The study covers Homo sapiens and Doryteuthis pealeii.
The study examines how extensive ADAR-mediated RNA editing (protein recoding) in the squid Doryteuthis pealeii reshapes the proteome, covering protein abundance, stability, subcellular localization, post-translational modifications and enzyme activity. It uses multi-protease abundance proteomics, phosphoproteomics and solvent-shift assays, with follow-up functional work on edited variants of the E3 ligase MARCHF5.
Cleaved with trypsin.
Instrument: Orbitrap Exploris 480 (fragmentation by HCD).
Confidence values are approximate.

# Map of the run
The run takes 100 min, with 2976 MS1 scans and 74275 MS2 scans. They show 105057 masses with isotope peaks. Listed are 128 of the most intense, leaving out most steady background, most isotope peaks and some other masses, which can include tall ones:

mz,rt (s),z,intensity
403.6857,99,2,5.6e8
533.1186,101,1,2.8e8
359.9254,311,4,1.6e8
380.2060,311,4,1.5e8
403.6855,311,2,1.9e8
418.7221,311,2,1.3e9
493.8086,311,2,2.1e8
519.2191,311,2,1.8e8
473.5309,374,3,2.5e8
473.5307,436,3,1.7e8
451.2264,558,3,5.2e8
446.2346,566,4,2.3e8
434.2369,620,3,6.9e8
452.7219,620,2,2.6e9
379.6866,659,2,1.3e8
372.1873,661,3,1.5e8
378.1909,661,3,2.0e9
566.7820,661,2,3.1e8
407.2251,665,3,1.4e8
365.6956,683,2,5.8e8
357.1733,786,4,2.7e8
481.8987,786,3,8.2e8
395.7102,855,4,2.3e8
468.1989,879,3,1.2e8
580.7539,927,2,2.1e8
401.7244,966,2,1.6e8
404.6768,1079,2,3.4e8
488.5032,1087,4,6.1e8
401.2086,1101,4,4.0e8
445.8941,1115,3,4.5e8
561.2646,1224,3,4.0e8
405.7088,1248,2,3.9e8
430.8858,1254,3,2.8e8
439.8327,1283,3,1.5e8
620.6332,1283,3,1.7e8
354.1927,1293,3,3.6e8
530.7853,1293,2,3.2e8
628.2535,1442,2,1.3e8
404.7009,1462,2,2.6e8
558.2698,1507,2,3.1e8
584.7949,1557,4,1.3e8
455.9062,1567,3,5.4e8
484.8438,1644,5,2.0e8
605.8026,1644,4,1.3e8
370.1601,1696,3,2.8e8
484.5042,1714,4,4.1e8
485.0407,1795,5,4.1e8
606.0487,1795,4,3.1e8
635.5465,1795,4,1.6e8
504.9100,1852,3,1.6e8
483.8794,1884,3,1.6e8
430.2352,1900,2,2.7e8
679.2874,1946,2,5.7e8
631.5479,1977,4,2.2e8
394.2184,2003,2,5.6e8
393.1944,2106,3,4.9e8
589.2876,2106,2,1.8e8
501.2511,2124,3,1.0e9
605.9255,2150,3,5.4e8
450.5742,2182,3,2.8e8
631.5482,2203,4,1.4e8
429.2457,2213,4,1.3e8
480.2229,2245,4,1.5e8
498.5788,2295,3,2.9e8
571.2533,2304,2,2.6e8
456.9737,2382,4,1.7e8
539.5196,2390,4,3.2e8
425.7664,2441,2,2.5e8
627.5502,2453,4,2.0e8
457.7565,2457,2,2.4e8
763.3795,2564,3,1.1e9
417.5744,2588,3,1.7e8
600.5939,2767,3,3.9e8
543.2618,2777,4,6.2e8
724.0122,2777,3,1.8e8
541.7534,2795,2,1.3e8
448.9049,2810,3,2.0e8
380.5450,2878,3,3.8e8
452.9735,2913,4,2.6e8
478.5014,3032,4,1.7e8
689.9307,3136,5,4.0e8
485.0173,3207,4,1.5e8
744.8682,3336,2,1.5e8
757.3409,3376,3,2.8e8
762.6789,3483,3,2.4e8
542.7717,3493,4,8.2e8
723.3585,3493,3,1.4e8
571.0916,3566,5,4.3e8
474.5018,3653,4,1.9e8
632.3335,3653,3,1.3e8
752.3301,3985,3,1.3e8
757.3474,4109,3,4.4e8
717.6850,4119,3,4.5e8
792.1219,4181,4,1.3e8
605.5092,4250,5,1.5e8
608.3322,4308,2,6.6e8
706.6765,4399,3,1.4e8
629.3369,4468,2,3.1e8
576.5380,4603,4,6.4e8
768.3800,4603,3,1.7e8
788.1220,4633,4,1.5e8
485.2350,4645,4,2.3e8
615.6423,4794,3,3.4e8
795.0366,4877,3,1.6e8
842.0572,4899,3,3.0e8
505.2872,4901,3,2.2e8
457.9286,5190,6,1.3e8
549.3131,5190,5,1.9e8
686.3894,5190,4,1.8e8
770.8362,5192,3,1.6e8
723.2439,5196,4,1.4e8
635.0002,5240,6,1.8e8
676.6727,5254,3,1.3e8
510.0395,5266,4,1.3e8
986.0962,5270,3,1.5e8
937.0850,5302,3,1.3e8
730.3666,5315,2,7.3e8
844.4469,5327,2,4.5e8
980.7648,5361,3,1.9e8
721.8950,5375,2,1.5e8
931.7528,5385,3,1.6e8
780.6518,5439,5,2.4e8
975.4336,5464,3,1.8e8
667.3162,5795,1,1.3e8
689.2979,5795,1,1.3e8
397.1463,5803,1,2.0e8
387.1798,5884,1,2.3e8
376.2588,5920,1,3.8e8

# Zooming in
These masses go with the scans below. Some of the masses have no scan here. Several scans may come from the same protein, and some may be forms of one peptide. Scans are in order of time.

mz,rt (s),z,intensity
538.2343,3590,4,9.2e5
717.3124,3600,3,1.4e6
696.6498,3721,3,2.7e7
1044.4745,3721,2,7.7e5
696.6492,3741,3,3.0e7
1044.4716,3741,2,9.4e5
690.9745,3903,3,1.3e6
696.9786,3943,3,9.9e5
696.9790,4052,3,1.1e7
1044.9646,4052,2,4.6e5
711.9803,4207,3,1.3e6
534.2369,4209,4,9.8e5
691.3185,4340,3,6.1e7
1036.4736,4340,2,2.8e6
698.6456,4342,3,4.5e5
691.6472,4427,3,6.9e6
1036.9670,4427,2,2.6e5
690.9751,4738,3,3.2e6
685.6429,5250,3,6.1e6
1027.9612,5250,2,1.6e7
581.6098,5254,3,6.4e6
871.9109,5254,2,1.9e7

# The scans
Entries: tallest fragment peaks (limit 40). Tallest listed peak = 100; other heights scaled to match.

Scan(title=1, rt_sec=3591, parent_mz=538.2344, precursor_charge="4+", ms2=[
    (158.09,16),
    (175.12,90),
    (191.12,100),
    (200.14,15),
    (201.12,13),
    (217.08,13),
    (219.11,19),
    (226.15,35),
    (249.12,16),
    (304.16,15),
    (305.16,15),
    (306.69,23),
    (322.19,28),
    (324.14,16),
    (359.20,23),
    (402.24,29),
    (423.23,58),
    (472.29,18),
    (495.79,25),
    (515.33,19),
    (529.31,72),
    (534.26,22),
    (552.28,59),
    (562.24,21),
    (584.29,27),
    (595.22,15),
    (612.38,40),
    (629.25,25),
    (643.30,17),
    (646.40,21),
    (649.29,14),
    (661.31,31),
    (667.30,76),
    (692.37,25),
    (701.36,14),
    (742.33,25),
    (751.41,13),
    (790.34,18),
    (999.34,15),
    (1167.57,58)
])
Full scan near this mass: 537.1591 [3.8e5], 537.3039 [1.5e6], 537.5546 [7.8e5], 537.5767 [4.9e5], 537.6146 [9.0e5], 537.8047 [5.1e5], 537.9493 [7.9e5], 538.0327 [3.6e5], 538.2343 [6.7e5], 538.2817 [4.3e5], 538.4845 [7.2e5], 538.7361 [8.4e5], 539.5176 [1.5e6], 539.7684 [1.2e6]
Assignments: y1 +R (175.12), y2 +F (322.19), y3 +T (423.23), y4 +E (552.28), y5 +D (667.30), y17(3+) (643.30), b5 (595.22), y1-NH3 (158.09), y2-NH3 (305.16), y4-H2O (534.26), y5-H2O (649.29)
Ranking:
#1 C[Cysteinyl]STALM[Oxidation]NGKDLDVDETFR (confidence 35%)
Protein: Sodium/potassium-transporting ATPase subunit alpha (A4LAB2, Doryteuthis pealeii), if the peptide is right

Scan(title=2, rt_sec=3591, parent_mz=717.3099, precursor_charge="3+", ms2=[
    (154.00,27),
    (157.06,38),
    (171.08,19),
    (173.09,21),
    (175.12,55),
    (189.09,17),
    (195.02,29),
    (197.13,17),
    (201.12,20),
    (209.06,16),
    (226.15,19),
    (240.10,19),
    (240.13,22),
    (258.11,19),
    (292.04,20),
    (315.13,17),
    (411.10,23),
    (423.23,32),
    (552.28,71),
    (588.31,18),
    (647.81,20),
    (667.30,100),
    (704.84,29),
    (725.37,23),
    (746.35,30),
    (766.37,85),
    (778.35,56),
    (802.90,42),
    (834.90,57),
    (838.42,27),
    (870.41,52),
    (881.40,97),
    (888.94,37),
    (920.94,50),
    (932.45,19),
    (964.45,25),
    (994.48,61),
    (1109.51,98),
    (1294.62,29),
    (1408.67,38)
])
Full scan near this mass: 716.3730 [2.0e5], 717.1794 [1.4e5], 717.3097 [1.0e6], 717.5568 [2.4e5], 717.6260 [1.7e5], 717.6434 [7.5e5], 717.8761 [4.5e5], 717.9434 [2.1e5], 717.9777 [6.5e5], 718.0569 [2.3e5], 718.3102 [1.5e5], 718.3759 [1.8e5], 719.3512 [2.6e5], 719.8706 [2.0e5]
Assignments: y1 +R (175.12), y3 +TF (423.23), y4 +E (552.28), y5 +D (667.30), y6 +V (766.37), y7 +D (881.40), y8 +L (994.48), y9 +D (1109.51), y11 +GK (1294.62), y11(2+) (647.81), y12 +N (1408.67), y12(2+) (704.84), y13(2+) +M[Oxidation] (778.35), y14(2+) +L (834.90), y15(2+) +A (870.41), y16(2+) +T (920.94), y17(2+) +S (964.45), b3 +C[Cysteinyl]ST (411.10), y13-CH4SO(2+) (746.35), y14-CH4SO(2+) (802.90), y15-CH4SO(2+) (838.42), y16-CH4SO(2+) (888.94), y17-CH4SO(2+) (932.45), b2-H2O (292.04), a1 (195.02), int ST-H2O (171.08), int TA (173.09), int ST (189.09)
Ranking:
#1 C[Cysteinyl]STALM[Oxidation]NGKDLDVDETFR (confidence 90%)
Protein: Sodium/potassium-transporting ATPase subunit alpha (A4LAB2, Doryteuthis pealeii)

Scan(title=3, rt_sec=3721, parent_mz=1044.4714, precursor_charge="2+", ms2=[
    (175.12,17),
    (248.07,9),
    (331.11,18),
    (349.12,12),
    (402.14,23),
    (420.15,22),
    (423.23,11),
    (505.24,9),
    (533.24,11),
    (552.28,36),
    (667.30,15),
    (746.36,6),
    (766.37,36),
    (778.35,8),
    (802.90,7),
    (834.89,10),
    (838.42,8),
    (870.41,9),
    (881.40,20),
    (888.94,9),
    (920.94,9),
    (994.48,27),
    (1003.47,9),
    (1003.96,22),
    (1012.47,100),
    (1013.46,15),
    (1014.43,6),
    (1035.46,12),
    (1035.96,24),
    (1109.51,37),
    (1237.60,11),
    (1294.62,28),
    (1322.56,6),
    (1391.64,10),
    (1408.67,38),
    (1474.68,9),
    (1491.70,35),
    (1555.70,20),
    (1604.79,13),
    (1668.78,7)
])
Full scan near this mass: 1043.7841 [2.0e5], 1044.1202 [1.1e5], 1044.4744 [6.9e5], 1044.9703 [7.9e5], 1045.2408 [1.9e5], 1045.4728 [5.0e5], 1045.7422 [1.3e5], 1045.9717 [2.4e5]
Relative to scan 2, this peptide measures about 61.98 Da lighter. The peaks in common include that scan's y8, y9, y11, y12, y13(2+), y14(2+), y15(2+) and y16(2+). Moved by the same mass: that scan's b3 to 349.12.
Assignments: y1 +R (175.12), y3 +TF (423.23), y4 +E (552.28), y5 +D (667.30), y6 +V (766.37), y7 +D (881.40), y8 +L (994.48), y9 +D (1109.51), y10 +K (1237.60), y11 +G (1294.62), y12 +N (1408.67), y13 +M[Oxidation] (1555.70), y13(2+) (778.35), y14 +L (1668.78), y14(2+) (834.89), y15(2+) +A (870.41), y16(2+) +T (920.94), b2 +C[Carbamidomethyl]S (248.07), b3 +T (349.12), b4 +A (420.15), b5 +L (533.24), b12 (1322.56), y12-NH3 (1391.64), y13-CH4SO (1491.70), y13-CH4SO(2+) (746.36), y14-CH4SO (1604.79), y14-CH4SO(2+) (802.90), y15-CH4SO(2+) (838.42), y16-CH4SO(2+) (888.94), b3-H2O (331.11), b4-H2O (402.14), a5 (505.24), precursor-CH4SO(2+) (1012.47), precursor-H2O(2+) (1035.46), precursor-NH3(2+) (1035.96)
Ranking:
#1 C[Carbamidomethyl]STALM[Oxidation]NGKDLDVDETFR (confidence 99%)
Protein: Sodium/potassium-transporting ATPase subunit alpha (A4LAB2, Doryteuthis pealeii)

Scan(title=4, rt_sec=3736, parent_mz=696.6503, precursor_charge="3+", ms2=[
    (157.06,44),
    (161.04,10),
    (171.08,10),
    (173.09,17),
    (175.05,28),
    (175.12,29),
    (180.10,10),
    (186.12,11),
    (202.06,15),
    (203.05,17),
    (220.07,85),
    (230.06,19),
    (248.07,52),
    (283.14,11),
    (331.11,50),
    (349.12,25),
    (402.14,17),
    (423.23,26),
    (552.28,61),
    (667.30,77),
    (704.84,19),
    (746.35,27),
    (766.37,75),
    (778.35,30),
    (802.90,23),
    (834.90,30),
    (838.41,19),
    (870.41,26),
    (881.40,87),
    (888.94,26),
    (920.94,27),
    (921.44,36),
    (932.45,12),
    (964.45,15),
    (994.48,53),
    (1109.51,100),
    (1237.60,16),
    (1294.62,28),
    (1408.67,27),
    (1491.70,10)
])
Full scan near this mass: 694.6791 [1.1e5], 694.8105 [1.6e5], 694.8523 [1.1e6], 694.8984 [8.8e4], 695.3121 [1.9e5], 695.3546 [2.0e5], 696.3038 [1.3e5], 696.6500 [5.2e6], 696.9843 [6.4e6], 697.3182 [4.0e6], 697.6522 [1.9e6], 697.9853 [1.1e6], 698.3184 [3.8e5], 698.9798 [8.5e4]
Same neutral mass as scan 3, at another charge and at about the same time. Recurring here: scan 3's y9, y10, y11, y12, y13(2+), y14(2+), y15(2+) and y16(2+).
Assignments: y1 +R (175.12), y3 +TF (423.23), y4 +E (552.28), y5 +D (667.30), y6 +V (766.37), y7 +D (881.40), y8 +L (994.48), y9 +D (1109.51), y10 +K (1237.60), y11 +G (1294.62), y12 +N (1408.67), y12(2+) (704.84), y13(2+) +M[Oxidation] (778.35), y14(2+) +L (834.90), y15(2+) +A (870.41), y16(2+) +T (920.94), y17(2+) +S (964.45), b2 +C[Carbamidomethyl]S (248.07), b3 +T (349.12), y13-CH4SO (1491.70), y13-CH4SO(2+) (746.35), y14-CH4SO(2+) (802.90), y15-CH4SO(2+) (838.41), y16-CH4SO(2+) (888.94), y17-CH4SO(2+) (932.45), b2-H2O (230.06), b3-H2O (331.11), b4-H2O (402.14), a2 (220.07), int TA (173.09), int GK (186.12), y16(2+) 13C (921.44)
Ranking:
#1 C[Carbamidomethyl]STALM[Oxidation]NGKDLDVDETFR (confidence 99%)
Protein: Sodium/potassium-transporting ATPase subunit alpha (A4LAB2, Doryteuthis pealeii)

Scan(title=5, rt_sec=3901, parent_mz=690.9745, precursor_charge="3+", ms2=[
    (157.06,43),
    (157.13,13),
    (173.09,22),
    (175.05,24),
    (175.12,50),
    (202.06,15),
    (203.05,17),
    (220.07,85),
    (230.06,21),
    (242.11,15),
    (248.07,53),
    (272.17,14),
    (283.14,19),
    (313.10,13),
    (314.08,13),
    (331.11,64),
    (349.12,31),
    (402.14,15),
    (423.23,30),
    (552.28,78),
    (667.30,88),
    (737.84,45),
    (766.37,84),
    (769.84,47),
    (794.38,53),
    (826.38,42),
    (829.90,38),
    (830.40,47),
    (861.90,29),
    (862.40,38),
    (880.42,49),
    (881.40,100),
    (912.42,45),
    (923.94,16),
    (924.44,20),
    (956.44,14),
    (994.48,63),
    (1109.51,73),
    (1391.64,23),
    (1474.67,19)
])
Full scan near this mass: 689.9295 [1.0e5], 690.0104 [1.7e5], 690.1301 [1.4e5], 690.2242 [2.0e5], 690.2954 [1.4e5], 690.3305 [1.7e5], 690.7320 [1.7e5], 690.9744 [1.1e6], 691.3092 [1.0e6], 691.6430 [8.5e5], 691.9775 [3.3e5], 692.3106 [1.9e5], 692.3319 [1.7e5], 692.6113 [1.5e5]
Relative to scan 3, the neutral mass is about 17.03 Da lighter. Shared peaks include that scan's y1, y3, y4, y5, y6, y7, y8 and y9. Shifted by that mass, divided by the ion's charge: that scan's y12 to 1391.64, y13(2+) to 769.84, y14(2+) to 826.38, y15(2+) to 861.90, y16(2+) to 912.42.
Assignments: y1 +R (175.12), y3 +TF (423.23), y4 +E (552.28), y5 +D (667.30), y6 +V (766.37), y7 +D (881.40), y8 +L (994.48), y9 +D (1109.51), y12 +N[Ammonia-loss]GK (1391.64), y13(2+) +M[Oxidation] (769.84), y14(2+) +L (826.38), y15(2+) +A (861.90), y16(2+) +T (912.42), b2 +C[Carbamidomethyl]S (248.07), b3 +T (349.12), y13-CH4SO (1474.67), y13-CH4SO(2+) (737.84), y14-CH4SO(2+) (794.38), y15-CH4SO(2+) (829.90), y16-CH4SO(2+) (880.42), b2-H2O (230.06), b3-H2O (331.11), b4-H2O (402.14), a2 (220.07), int TA (173.09), int N[Ammonia-loss]GK (283.14), y15-CH4SO(2+) 13C (830.40), y15(2+) 13C (862.40)
Ranking:
#1 C[Carbamidomethyl]STALM[Oxidation]N[Ammonia-loss]GKDLDVDETFR (confidence 75%)
Protein: Sodium/potassium-transporting ATPase subunit alpha (A4LAB2, Doryteuthis pealeii), if the peptide is right

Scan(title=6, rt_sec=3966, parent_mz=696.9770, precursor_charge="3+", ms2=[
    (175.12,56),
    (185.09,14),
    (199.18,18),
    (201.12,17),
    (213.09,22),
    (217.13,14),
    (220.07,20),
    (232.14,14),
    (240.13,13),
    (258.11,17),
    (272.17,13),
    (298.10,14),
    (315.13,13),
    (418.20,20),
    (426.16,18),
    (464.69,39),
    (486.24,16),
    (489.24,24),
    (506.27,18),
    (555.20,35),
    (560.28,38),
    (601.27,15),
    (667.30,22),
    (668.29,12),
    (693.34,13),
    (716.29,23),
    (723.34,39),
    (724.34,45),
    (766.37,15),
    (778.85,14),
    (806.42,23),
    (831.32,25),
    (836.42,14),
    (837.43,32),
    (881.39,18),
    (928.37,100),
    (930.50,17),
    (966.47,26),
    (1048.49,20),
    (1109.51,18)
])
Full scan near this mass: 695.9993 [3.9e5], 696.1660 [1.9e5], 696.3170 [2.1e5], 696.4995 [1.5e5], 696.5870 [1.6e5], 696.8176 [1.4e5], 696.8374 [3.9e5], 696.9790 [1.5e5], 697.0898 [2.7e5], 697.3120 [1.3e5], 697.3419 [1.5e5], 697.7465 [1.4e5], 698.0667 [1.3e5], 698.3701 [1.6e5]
Relative to scan 4, the neutral mass is about 0.98 Da heavier. Shared peaks include that scan's y1, y5, y6, y7 and y9. Shifted by that mass, divided by the ion's charge: scan 4's y13(2+) to 778.85.
Assignments: y1 +R (175.12), y5 (667.30), y6 +V (766.37), y7 +D (881.39), y9 +DL (1109.51), y13(2+) (778.85), a2 (220.07)
Ranking:
#1 C[Carbamidomethyl]STALM[Oxidation]N[Deamidated]GKDLDVDETFR (confidence 85%)
Protein: Sodium/potassium-transporting ATPase subunit alpha (A4LAB2, Doryteuthis pealeii)

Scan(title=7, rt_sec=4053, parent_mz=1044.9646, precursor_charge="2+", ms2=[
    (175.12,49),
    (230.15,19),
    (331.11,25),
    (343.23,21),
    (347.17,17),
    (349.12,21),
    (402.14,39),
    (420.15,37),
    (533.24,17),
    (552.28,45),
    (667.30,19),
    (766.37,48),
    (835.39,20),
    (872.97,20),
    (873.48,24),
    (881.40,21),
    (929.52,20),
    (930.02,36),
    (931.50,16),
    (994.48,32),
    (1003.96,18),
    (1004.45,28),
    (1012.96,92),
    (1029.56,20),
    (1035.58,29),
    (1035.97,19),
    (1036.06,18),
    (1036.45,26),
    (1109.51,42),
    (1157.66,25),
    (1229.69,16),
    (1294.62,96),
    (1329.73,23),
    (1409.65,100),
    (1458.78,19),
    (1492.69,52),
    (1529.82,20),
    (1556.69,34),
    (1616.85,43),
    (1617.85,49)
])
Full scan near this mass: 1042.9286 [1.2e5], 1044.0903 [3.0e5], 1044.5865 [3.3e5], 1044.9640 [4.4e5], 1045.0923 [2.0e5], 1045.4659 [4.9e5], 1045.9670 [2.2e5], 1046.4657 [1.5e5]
Same neutral mass as scan 6, in a different charge state. Recurring here: that scan's y1, y5, y6, y7 and y9.
Assignments: y1 +R (175.12), y4 +ETF (552.28), y5 +D (667.30), y6 +V (766.37), y7 +D (881.40), y8 +L (994.48), y9 +D (1109.51), y11 +GK (1294.62), y12 +N[Deamidated] (1409.65), y13 +M[Oxidation] (1556.69), y14(2+) +L (835.39), b3 +C[Carbamidomethyl]ST (349.12), b4 +A (420.15), b5 +L (533.24), y13-CH4SO (1492.69), b3-H2O (331.11), b4-H2O (402.14), precursor-CH4SO(2+) (1012.96), precursor-H2O(2+) (1035.97), precursor-NH3(2+) (1036.45)
Ranking:
#1 C[Carbamidomethyl]STALM[Oxidation]N[Deamidated]GKDLDVDETFR (confidence 99%)
Protein: Sodium/potassium-transporting ATPase subunit alpha (A4LAB2, Doryteuthis pealeii)

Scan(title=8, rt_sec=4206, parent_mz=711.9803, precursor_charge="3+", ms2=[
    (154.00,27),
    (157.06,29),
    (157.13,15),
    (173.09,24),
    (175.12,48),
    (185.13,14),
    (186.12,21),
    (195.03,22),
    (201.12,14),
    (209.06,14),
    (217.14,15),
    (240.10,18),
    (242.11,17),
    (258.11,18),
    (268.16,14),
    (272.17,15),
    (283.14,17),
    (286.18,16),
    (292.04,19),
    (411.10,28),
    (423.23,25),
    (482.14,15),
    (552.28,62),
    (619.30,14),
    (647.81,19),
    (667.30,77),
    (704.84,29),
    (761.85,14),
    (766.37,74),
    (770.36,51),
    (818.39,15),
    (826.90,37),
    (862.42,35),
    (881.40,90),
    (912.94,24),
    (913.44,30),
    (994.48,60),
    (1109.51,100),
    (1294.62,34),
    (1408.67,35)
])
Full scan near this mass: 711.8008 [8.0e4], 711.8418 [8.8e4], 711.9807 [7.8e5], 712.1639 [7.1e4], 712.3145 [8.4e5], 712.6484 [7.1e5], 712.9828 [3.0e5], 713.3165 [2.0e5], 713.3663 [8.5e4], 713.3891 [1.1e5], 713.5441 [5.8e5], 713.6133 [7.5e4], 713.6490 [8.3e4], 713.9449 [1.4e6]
Relative to scan 2, the neutral mass is about 15.99 Da lighter. The peaks in common include that scan's y6, y7, y8, y9, y11, y11(2+), y12 and y12(2+). Shifted by that mass, divided by the ion's charge: that scan's y13(2+) to 770.36, y14(2+) to 826.90, y15(2+) to 862.42, y16(2+) to 912.94.
Assignments: y1 +R (175.12), y3 +TF (423.23), y4 +E (552.28), y5 +D (667.30), y6 +V (766.37), y7 +D (881.40), y8 +L (994.48), y9 +D (1109.51), y10(2+) +K (619.30), y11 +G (1294.62), y11(2+) (647.81), y12 +N (1408.67), y12(2+) (704.84), y13(2+) +M (770.36), y14(2+) +L (826.90), y15(2+) +A (862.42), y16(2+) +T (912.94), b3 +C[Cysteinyl]ST (411.10), b4 +A (482.14), y13-NH3(2+) (761.85), y14-NH3(2+) (818.39), b2-H2O (292.04), a1 (195.03), int AL-CO (157.13), int TA (173.09), int AL (185.13), int GK (186.12), int TAL-H2O (268.16), int TAL (286.18), y16(2+) 13C (913.44)
Ranking:
#1 C[Cysteinyl]STALMNGKDLDVDETFR (confidence 90%)
Protein: Sodium/potassium-transporting ATPase subunit alpha (A4LAB2, Doryteuthis pealeii)

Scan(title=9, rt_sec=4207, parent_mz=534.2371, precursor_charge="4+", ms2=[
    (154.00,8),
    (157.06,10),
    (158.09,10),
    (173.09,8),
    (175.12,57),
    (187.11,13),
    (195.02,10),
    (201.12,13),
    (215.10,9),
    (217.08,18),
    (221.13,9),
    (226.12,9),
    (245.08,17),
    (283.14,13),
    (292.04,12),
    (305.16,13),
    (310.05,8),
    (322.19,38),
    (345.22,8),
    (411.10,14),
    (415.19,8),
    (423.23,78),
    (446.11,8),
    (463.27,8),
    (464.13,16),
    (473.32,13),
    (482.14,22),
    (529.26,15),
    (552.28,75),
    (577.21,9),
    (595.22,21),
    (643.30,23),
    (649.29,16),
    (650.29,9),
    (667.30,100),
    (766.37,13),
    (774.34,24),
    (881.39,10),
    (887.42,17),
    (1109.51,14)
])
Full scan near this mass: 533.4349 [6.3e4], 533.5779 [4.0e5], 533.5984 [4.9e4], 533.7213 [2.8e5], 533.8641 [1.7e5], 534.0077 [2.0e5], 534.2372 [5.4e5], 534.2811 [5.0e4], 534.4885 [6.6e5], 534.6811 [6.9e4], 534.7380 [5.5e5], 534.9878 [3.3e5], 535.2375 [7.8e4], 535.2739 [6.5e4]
Same neutral mass as scan 8, at another charge and at about the same time. Recurring here: scan 8's b4, y1, y3, y4, y5, y6, y7 and y9.
Assignments: y1 +R (175.12), y2 +F (322.19), y3 +T (423.23), y4 +E (552.28), y5 +D (667.30), y6 +V (766.37), y7 +D (881.39), y9 +DL (1109.51), b2 +C[Cysteinyl]S (310.05), b3 +T (411.10), b4 +A (482.14), b5 +L (595.22), y1-NH3 (158.09), y2-NH3 (305.16), y5-H2O (649.29), b2-H2O (292.04), b4-H2O (464.13), b5-H2O (577.21), a1 (195.02), int TA (173.09), int DV-CO (187.11), int DV (215.10), int DE-CO (217.08), int DE (245.08), int NGKD (415.19)
Ranking:
#1 C[Cysteinyl]STALMNGKDLDVDETFR (confidence 90%)
Protein: Sodium/potassium-transporting ATPase subunit alpha (A4LAB2, Doryteuthis pealeii)

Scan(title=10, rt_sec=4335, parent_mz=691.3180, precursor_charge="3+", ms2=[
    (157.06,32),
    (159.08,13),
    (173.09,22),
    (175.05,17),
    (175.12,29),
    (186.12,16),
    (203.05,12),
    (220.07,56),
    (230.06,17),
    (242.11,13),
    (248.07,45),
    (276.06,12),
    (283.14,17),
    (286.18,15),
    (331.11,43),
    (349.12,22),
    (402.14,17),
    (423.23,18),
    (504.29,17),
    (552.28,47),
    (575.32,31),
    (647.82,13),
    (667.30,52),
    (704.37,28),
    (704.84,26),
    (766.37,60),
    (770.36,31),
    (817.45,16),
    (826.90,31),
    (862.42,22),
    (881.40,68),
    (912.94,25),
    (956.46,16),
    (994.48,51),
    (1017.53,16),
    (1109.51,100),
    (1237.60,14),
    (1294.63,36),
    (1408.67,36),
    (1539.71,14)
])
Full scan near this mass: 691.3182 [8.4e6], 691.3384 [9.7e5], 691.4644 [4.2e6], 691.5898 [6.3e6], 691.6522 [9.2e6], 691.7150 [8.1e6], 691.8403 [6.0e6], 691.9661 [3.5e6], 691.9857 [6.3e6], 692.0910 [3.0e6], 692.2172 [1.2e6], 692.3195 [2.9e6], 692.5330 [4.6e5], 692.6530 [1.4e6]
Compared with scan 3, the neutral mass is about 16.00 Da lighter. The peaks in common include that scan's y5, y6, y7, y8, y9, y10, y11 and y12. Shifted by that mass, divided by the ion's charge: scan 3's y13 to 1539.71, y13(2+) to 770.36, y14(2+) to 826.90, y15(2+) to 862.42, y16(2+) to 912.94.
Assignments: y1 +R (175.12), y3 +TF (423.23), y4 +E (552.28), y5 +D (667.30), y6 +V (766.37), y7 +D (881.40), y8 +L (994.48), y9 +D (1109.51), y10 +K (1237.60), y11 +G (1294.63), y11(2+) (647.82), y12 +N (1408.67), y12(2+) (704.84), y13 +M (1539.71), y13(2+) (770.36), y14(2+) +L (826.90), y15(2+) +A (862.42), y16(2+) +T (912.94), y17(2+) +S (956.46), b2 +C[Carbamidomethyl]S (248.07), b3 +T (349.12), b2-H2O (230.06), b3-H2O (331.11), b4-H2O (402.14), a2 (220.07), int TA (173.09), int GK (186.12), int TAL (286.18)
Ranking:
#1 C[Carbamidomethyl]STALMNGKDLDVDETFR (confidence 99%)
Protein: Sodium/potassium-transporting ATPase subunit alpha (A4LAB2, Doryteuthis pealeii)

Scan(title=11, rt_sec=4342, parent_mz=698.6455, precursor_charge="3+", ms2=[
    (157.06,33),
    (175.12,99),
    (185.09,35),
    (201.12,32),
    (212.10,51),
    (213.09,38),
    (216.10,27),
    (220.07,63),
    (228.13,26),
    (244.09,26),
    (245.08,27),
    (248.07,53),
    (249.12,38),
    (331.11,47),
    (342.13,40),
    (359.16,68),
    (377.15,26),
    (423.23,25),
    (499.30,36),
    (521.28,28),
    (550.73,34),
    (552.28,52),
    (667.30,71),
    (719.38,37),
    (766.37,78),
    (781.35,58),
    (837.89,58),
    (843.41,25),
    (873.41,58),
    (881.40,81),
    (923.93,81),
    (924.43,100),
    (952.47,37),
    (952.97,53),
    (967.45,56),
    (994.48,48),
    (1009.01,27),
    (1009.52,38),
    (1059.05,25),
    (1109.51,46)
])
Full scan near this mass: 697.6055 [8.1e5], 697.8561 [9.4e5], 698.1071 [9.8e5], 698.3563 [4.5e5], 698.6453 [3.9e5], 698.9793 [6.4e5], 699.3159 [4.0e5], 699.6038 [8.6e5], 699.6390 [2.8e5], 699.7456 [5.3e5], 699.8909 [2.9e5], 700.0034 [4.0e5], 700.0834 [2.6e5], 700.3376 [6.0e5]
Against scan 10, this peptide measures about 21.98 Da heavier. Recurring here: scan 10's b2, y1, y3, y4, y5, y6, y7 and y8. Moved by the same mass, divided by the ion's charge: that scan's y13(2+) to 781.35, y14(2+) to 837.89, y15(2+) to 873.41, y16(2+) to 923.93, y17(2+) to 967.45.
Assignments: y1 +R (175.12), y3 +TF (423.23), y4 +E (552.28), y5 +D (667.30), y6 +V (766.37), y7 +D (881.40), y8 +L (994.48), y13(2+) (781.35), y14(2+) +L (837.89), y15(2+) +A (873.41), y16(2+) +T (923.93), y17(2+) +S (967.45), b2 +C[Carbamidomethyl]S (248.07), b10(2+) (550.73), b3-H2O (331.11), a2 (220.07), int DE (245.08), int TF (249.12), y16(2+) 13C (924.43)
Ranking:
#1 C[Carbamidomethyl]STALMNGKDLDVDETFR plus a sodium ion in place of a proton (+21.982 Da), site not determined (confidence 90%)
Protein: Sodium/potassium-transporting ATPase subunit alpha (A4LAB2, Doryteuthis pealeii)

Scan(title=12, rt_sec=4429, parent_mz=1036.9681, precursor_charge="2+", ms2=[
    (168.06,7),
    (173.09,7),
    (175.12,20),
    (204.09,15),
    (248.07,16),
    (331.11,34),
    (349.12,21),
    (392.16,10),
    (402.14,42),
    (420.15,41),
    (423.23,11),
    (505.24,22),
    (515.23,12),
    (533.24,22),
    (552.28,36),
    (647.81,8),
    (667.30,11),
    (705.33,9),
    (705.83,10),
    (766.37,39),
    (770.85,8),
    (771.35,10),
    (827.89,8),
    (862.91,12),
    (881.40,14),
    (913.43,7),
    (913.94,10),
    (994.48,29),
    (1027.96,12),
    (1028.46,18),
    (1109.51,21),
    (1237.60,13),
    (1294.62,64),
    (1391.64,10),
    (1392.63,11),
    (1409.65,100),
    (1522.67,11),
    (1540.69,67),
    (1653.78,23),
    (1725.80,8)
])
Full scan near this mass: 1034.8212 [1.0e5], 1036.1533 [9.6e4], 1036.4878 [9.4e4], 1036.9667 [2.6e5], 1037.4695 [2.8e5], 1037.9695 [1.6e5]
Against scan 10, this peptide measures about 0.99 Da heavier. Recurring here: that scan's y5, y6, y7, y8, y9, y10, y11 and y11(2+). Moved by the same mass, divided by the ion's charge: that scan's y12 to 1409.65, y12(2+) to 705.33, y13 to 1540.69, y13(2+) to 770.85, y15(2+) to 862.91.
Assignments: y1 +R (175.12), y3 +TF (423.23), y4 +E (552.28), y5 +D (667.30), y6 +V (766.37), y7 +D (881.40), y8 +L (994.48), y9 +D (1109.51), y10 +K (1237.60), y11 +G (1294.62), y11(2+) (647.81), y12 +N[Deamidated] (1409.65), y12(2+) (705.33), y13 +M (1540.69), y13(2+) (770.85), y14 +L (1653.78), y15(2+) +A (862.91), y16(2+) +T (913.43), b2 +C[Carbamidomethyl]S (248.07), b3 +T (349.12), b4 +A (420.15), b5 +L (533.24), y12-H2O (1391.64), y12-NH3 (1392.63), y13-H2O (1522.67), b3-H2O (331.11), b4-H2O (402.14), b5-H2O (515.23), a4 (392.16), a5 (505.24), precursor-H2O(2+) (1027.96), int TA (173.09), y12(2+) 13C (705.83), y13(2+) 13C (771.35), y16(2+) 13C (913.94), precursor-H2O(2+) 13C (1028.46)
Ranking:
#1 C[Carbamidomethyl]STALMN[Deamidated]GKDLDVDETFR (confidence 99%)
Protein: Sodium/potassium-transporting ATPase subunit alpha (A4LAB2, Doryteuthis pealeii)

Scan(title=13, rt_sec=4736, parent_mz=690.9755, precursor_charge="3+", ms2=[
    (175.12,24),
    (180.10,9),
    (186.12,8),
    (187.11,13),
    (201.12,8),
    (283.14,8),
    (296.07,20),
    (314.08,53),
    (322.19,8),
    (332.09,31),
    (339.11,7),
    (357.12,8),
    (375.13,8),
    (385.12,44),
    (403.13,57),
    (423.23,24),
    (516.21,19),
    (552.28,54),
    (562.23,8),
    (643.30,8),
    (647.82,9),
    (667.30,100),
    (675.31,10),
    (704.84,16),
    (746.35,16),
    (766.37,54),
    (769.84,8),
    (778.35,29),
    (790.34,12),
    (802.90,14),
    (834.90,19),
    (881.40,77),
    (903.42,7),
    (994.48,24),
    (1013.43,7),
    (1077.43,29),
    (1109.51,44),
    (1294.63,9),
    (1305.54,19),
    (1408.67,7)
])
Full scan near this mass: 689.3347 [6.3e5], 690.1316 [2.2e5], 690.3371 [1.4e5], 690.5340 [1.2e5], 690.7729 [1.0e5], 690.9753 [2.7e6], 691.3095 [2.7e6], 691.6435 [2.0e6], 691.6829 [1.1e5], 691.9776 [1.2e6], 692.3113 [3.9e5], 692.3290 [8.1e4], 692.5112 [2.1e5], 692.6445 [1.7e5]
Against scan 3, the neutral mass is about 17.02 Da lighter. Recurring here: that scan's y6, y7, y8, y9, y11, y12, y13(2+) and y14(2+). Moved by the same mass: that scan's b3 to 332.09, b4 to 403.13, b5 to 516.21, b12 to 1305.54.
Assignments: y1 +R (175.12), y2 +F (322.19), y3 +T (423.23), y4 +E (552.28), y5 +D (667.30), y6 +V (766.37), y7 +D (881.40), y8 +L (994.48), y9 +D (1109.51), y11 +GK (1294.63), y11(2+) (647.82), y12 +N (1408.67), y12(2+) (704.84), y13(2+) +M[Oxidation] (778.35), y14(2+) +L (834.90), y17(3+) +STA (643.30), b3 +C[Pyro-carbamidomethyl]ST (332.09), b4 +A (403.13), b5 +L (516.21), b10 (1077.43), b12 +LD (1305.54), y13-CH4SO(2+) (746.35), y13-NH3(2+) (769.84), y14-CH4SO(2+) (802.90), b3-H2O (314.08), b4-H2O (385.12), b10-CH4SO (1013.43), a4 (375.13), int GK (186.12)
Ranking:
#1 C[Pyro-carbamidomethyl]STALM[Oxidation]NGKDLDVDETFR (confidence 70%)
Protein: Sodium/potassium-transporting ATPase subunit alpha (A4LAB2, Doryteuthis pealeii), if the peptide is right

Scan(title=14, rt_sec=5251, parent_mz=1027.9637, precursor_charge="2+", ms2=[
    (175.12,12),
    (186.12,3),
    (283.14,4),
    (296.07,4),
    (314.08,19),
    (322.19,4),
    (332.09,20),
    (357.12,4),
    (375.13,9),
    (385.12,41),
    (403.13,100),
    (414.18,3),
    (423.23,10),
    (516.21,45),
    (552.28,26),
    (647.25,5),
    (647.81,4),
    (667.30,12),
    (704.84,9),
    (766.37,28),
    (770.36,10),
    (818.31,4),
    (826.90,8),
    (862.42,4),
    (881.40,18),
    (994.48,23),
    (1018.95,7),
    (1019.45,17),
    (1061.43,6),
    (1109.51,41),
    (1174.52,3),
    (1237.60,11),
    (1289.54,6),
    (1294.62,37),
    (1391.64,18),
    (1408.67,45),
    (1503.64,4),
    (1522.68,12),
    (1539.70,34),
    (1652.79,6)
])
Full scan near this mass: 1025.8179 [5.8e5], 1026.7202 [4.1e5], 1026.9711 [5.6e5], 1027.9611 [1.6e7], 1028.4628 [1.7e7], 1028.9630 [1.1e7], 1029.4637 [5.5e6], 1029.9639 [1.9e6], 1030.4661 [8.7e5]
Relative to scan 10, the neutral mass is about 17.02 Da lighter. The peaks in common include that scan's y11, y11(2+), y12, y12(2+), y13, y13(2+), y14(2+) and y15(2+). Shifted by that mass: scan 10's b3 to 332.09.
Assignments: y1 +R (175.12), y2 +F (322.19), y3 +T (423.23), y4 +E (552.28), y5 +D (667.30), y6 +V (766.37), y7 +D (881.40), y8 +L (994.48), y9 +D (1109.51), y10 +K (1237.60), y11 +G (1294.62), y11(2+) (647.81), y12 +N (1408.67), y12(2+) (704.84), y13 +M (1539.70), y13(2+) (770.36), y14 +L (1652.79), y14(2+) (826.90), y15(2+) +A (862.42), b3 +C[Pyro-carbamidomethyl]ST (332.09), b4 +A (403.13), b5 +L (516.21), b6 +M (647.25), b8 +NG (818.31), b10 +KD (1061.43), b11 +L (1174.52), b12 +D (1289.54), b14 +VD (1503.64), y12-NH3 (1391.64), y13-NH3 (1522.68), b3-H2O (314.08), b4-H2O (385.12), a4 (375.13), precursor-H2O(2+) (1018.95), precursor-NH3(2+) (1019.45), int GK (186.12)
Ranking:
#1 C[Pyro-carbamidomethyl]STALMNGKDLDVDETFR (confidence 70%)
Protein: Sodium/potassium-transporting ATPase subunit alpha (A4LAB2, Doryteuthis pealeii), if the peptide is right

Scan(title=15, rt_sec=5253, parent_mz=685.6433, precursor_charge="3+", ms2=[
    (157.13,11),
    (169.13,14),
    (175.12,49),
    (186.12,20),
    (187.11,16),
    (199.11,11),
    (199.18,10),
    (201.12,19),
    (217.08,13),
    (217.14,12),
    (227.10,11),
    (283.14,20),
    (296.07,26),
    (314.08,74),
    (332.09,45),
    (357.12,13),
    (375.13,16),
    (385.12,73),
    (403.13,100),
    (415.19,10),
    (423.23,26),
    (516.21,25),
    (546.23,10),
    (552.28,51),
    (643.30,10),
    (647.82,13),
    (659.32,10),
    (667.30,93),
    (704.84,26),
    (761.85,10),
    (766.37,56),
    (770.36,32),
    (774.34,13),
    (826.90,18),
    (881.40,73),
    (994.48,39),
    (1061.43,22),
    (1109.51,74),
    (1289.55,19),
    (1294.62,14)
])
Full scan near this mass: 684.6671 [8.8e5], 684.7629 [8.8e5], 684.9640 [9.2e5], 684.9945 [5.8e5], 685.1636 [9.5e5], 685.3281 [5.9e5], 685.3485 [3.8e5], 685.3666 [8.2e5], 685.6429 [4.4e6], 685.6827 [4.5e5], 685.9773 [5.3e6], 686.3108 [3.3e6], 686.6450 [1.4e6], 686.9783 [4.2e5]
Relative to scan 10, this peptide measures about 17.02 Da lighter. The peaks in common include scan 10's y7, y8, y9, y11, y11(2+), y12(2+), y13(2+) and y14(2+). Shifted by that mass: that scan's b3 to 332.09.
Assignments: y1 +R (175.12), y3 +TF (423.23), y4 +E (552.28), y5 +D (667.30), y6 +V (766.37), y7 +D (881.40), y8 +L (994.48), y9 +D (1109.51), y11 +GK (1294.62), y11(2+) (647.82), y12(2+) +N (704.84), y13(2+) +M (770.36), y14(2+) +L (826.90), b3 +C[Pyro-carbamidomethyl]ST (332.09), b4 +A (403.13), b5 +L (516.21), b10 (1061.43), b12 +LD (1289.55), y13-NH3(2+) (761.85), b3-H2O (314.08), b4-H2O (385.12), a4 (375.13), int GK (186.12), int NGKD (415.19)
Ranking:
#1 C[Pyro-carbamidomethyl]STALMNGKDLDVDETFR (confidence 70%)
Protein: Sodium/potassium-transporting ATPase subunit alpha (A4LAB2, Doryteuthis pealeii), if the peptide is right

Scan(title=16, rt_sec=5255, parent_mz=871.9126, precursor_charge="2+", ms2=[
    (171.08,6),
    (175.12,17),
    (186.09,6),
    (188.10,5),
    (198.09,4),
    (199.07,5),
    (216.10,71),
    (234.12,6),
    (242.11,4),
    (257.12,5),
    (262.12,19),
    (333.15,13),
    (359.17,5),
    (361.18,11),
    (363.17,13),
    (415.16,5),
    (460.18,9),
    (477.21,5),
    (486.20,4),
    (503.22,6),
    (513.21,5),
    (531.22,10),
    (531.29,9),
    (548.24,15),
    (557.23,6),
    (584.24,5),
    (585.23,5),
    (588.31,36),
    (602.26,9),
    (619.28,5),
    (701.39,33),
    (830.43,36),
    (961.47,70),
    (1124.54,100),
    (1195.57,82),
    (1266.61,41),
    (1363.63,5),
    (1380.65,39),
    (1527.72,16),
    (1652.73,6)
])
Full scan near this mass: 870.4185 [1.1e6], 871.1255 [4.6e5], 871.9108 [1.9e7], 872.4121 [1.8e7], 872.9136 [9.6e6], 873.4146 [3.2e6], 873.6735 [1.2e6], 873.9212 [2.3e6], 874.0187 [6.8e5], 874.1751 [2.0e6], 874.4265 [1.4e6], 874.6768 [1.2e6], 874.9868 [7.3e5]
Assignments: y1 +R (175.12), y3 +GE (361.18), y5 +GL (531.29), y6 +G (588.31), y7 +L (701.39), y8 +E (830.43), y9 +M (961.47), y10 +Y (1124.54), y11 +A (1195.57), y12 +A (1266.61), y13 +N (1380.65), y14 +F (1527.72), b2 +TN (216.10), b3 +F (363.17), b4 +N (477.21), b5 +A (548.24), b6 +A (619.28), y13-NH3 (1363.63), b2-H2O (198.09), b2-NH3 (199.07), b4-NH3 (460.18), b5-NH3 (531.22), b6-NH3 (602.26), a2 (188.10), int NA (186.09), int NF-CO (234.12), int NAA (257.12), int NF (262.12), int FNA (333.15)
Ranking:
#1 TNFNAAYMELGGLGER (confidence 99%)
Protein: Sodium/potassium-transporting ATPase subunit alpha (A4LAB2, Doryteuthis pealeii)

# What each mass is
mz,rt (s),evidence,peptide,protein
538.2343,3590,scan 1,C[Cysteinyl]STALM[Oxidation]NGKDLDVDETFR (only a guess),"Sodium/potassium-transporting ATPase subunit alpha (A4LAB2), if the peptide is right"
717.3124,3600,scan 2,C[Cysteinyl]STALM[Oxidation]NGKDLDVDETFR,Sodium/potassium-transporting ATPase subunit alpha (A4LAB2)
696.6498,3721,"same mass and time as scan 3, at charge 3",C[Carbamidomethyl]STALM[Oxidation]NGKDLDVDETFR,Sodium/potassium-transporting ATPase subunit alpha (A4LAB2)
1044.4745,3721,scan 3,C[Carbamidomethyl]STALM[Oxidation]NGKDLDVDETFR,Sodium/potassium-transporting ATPase subunit alpha (A4LAB2)
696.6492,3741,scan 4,C[Carbamidomethyl]STALM[Oxidation]NGKDLDVDETFR,Sodium/potassium-transporting ATPase subunit alpha (A4LAB2)
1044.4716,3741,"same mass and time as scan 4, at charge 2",C[Carbamidomethyl]STALM[Oxidation]NGKDLDVDETFR,Sodium/potassium-transporting ATPase subunit alpha (A4LAB2)
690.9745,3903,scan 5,C[Carbamidomethyl]STALM[Oxidation]N[Ammonia-loss]GKDLDVDETFR (uncertain),"Sodium/potassium-transporting ATPase subunit alpha (A4LAB2), if the peptide is right"
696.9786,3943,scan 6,C[Carbamidomethyl]STALM[Oxidation]N[Deamidated]GKDLDVDETFR,Sodium/potassium-transporting ATPase subunit alpha (A4LAB2)
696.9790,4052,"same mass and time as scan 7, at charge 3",C[Carbamidomethyl]STALM[Oxidation]N[Deamidated]GKDLDVDETFR,Sodium/potassium-transporting ATPase subunit alpha (A4LAB2)
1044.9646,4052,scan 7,C[Carbamidomethyl]STALM[Oxidation]N[Deamidated]GKDLDVDETFR,Sodium/potassium-transporting ATPase subunit alpha (A4LAB2)
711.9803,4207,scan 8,C[Cysteinyl]STALMNGKDLDVDETFR,Sodium/potassium-transporting ATPase subunit alpha (A4LAB2)
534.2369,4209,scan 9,C[Cysteinyl]STALMNGKDLDVDETFR,Sodium/potassium-transporting ATPase subunit alpha (A4LAB2)
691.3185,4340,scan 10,C[Carbamidomethyl]STALMNGKDLDVDETFR,Sodium/potassium-transporting ATPase subunit alpha (A4LAB2)
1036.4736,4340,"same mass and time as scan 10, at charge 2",C[Carbamidomethyl]STALMNGKDLDVDETFR,Sodium/potassium-transporting ATPase subunit alpha (A4LAB2)
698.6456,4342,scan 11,C[Carbamidomethyl]STALMNGKDLDVDETFR with a sodium ion in place of a proton (+21.982 Da) (unlocalised),Sodium/potassium-transporting ATPase subunit alpha (A4LAB2)
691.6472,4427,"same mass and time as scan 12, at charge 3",C[Carbamidomethyl]STALMN[Deamidated]GKDLDVDETFR,Sodium/potassium-transporting ATPase subunit alpha (A4LAB2)
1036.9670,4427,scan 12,C[Carbamidomethyl]STALMN[Deamidated]GKDLDVDETFR,Sodium/potassium-transporting ATPase subunit alpha (A4LAB2)
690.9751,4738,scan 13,C[Pyro-carbamidomethyl]STALM[Oxidation]NGKDLDVDETFR (uncertain),"Sodium/potassium-transporting ATPase subunit alpha (A4LAB2), if the peptide is right"
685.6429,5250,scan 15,C[Pyro-carbamidomethyl]STALMNGKDLDVDETFR (uncertain),"Sodium/potassium-transporting ATPase subunit alpha (A4LAB2), if the peptide is right"
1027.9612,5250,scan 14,C[Pyro-carbamidomethyl]STALMNGKDLDVDETFR (uncertain),"Sodium/potassium-transporting ATPase subunit alpha (A4LAB2), if the peptide is right"
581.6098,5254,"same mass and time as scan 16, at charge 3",TNFNAAYMELGGLGER,Sodium/potassium-transporting ATPase subunit alpha (A4LAB2)
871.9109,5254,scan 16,TNFNAAYMELGGLGER,Sodium/potassium-transporting ATPase subunit alpha (A4LAB2)

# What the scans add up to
- Scans 2, 3, 4, 6, 7, 8, 9, 10, 11, 12 and 16: 2 peptides of Sodium/potassium-transporting ATPase subunit alpha (A4LAB2, Doryteuthis pealeii). These scans cover residues 523-556 of its 1028 residues. Scans 1, 5, 13, 14 and 15 may belong here too.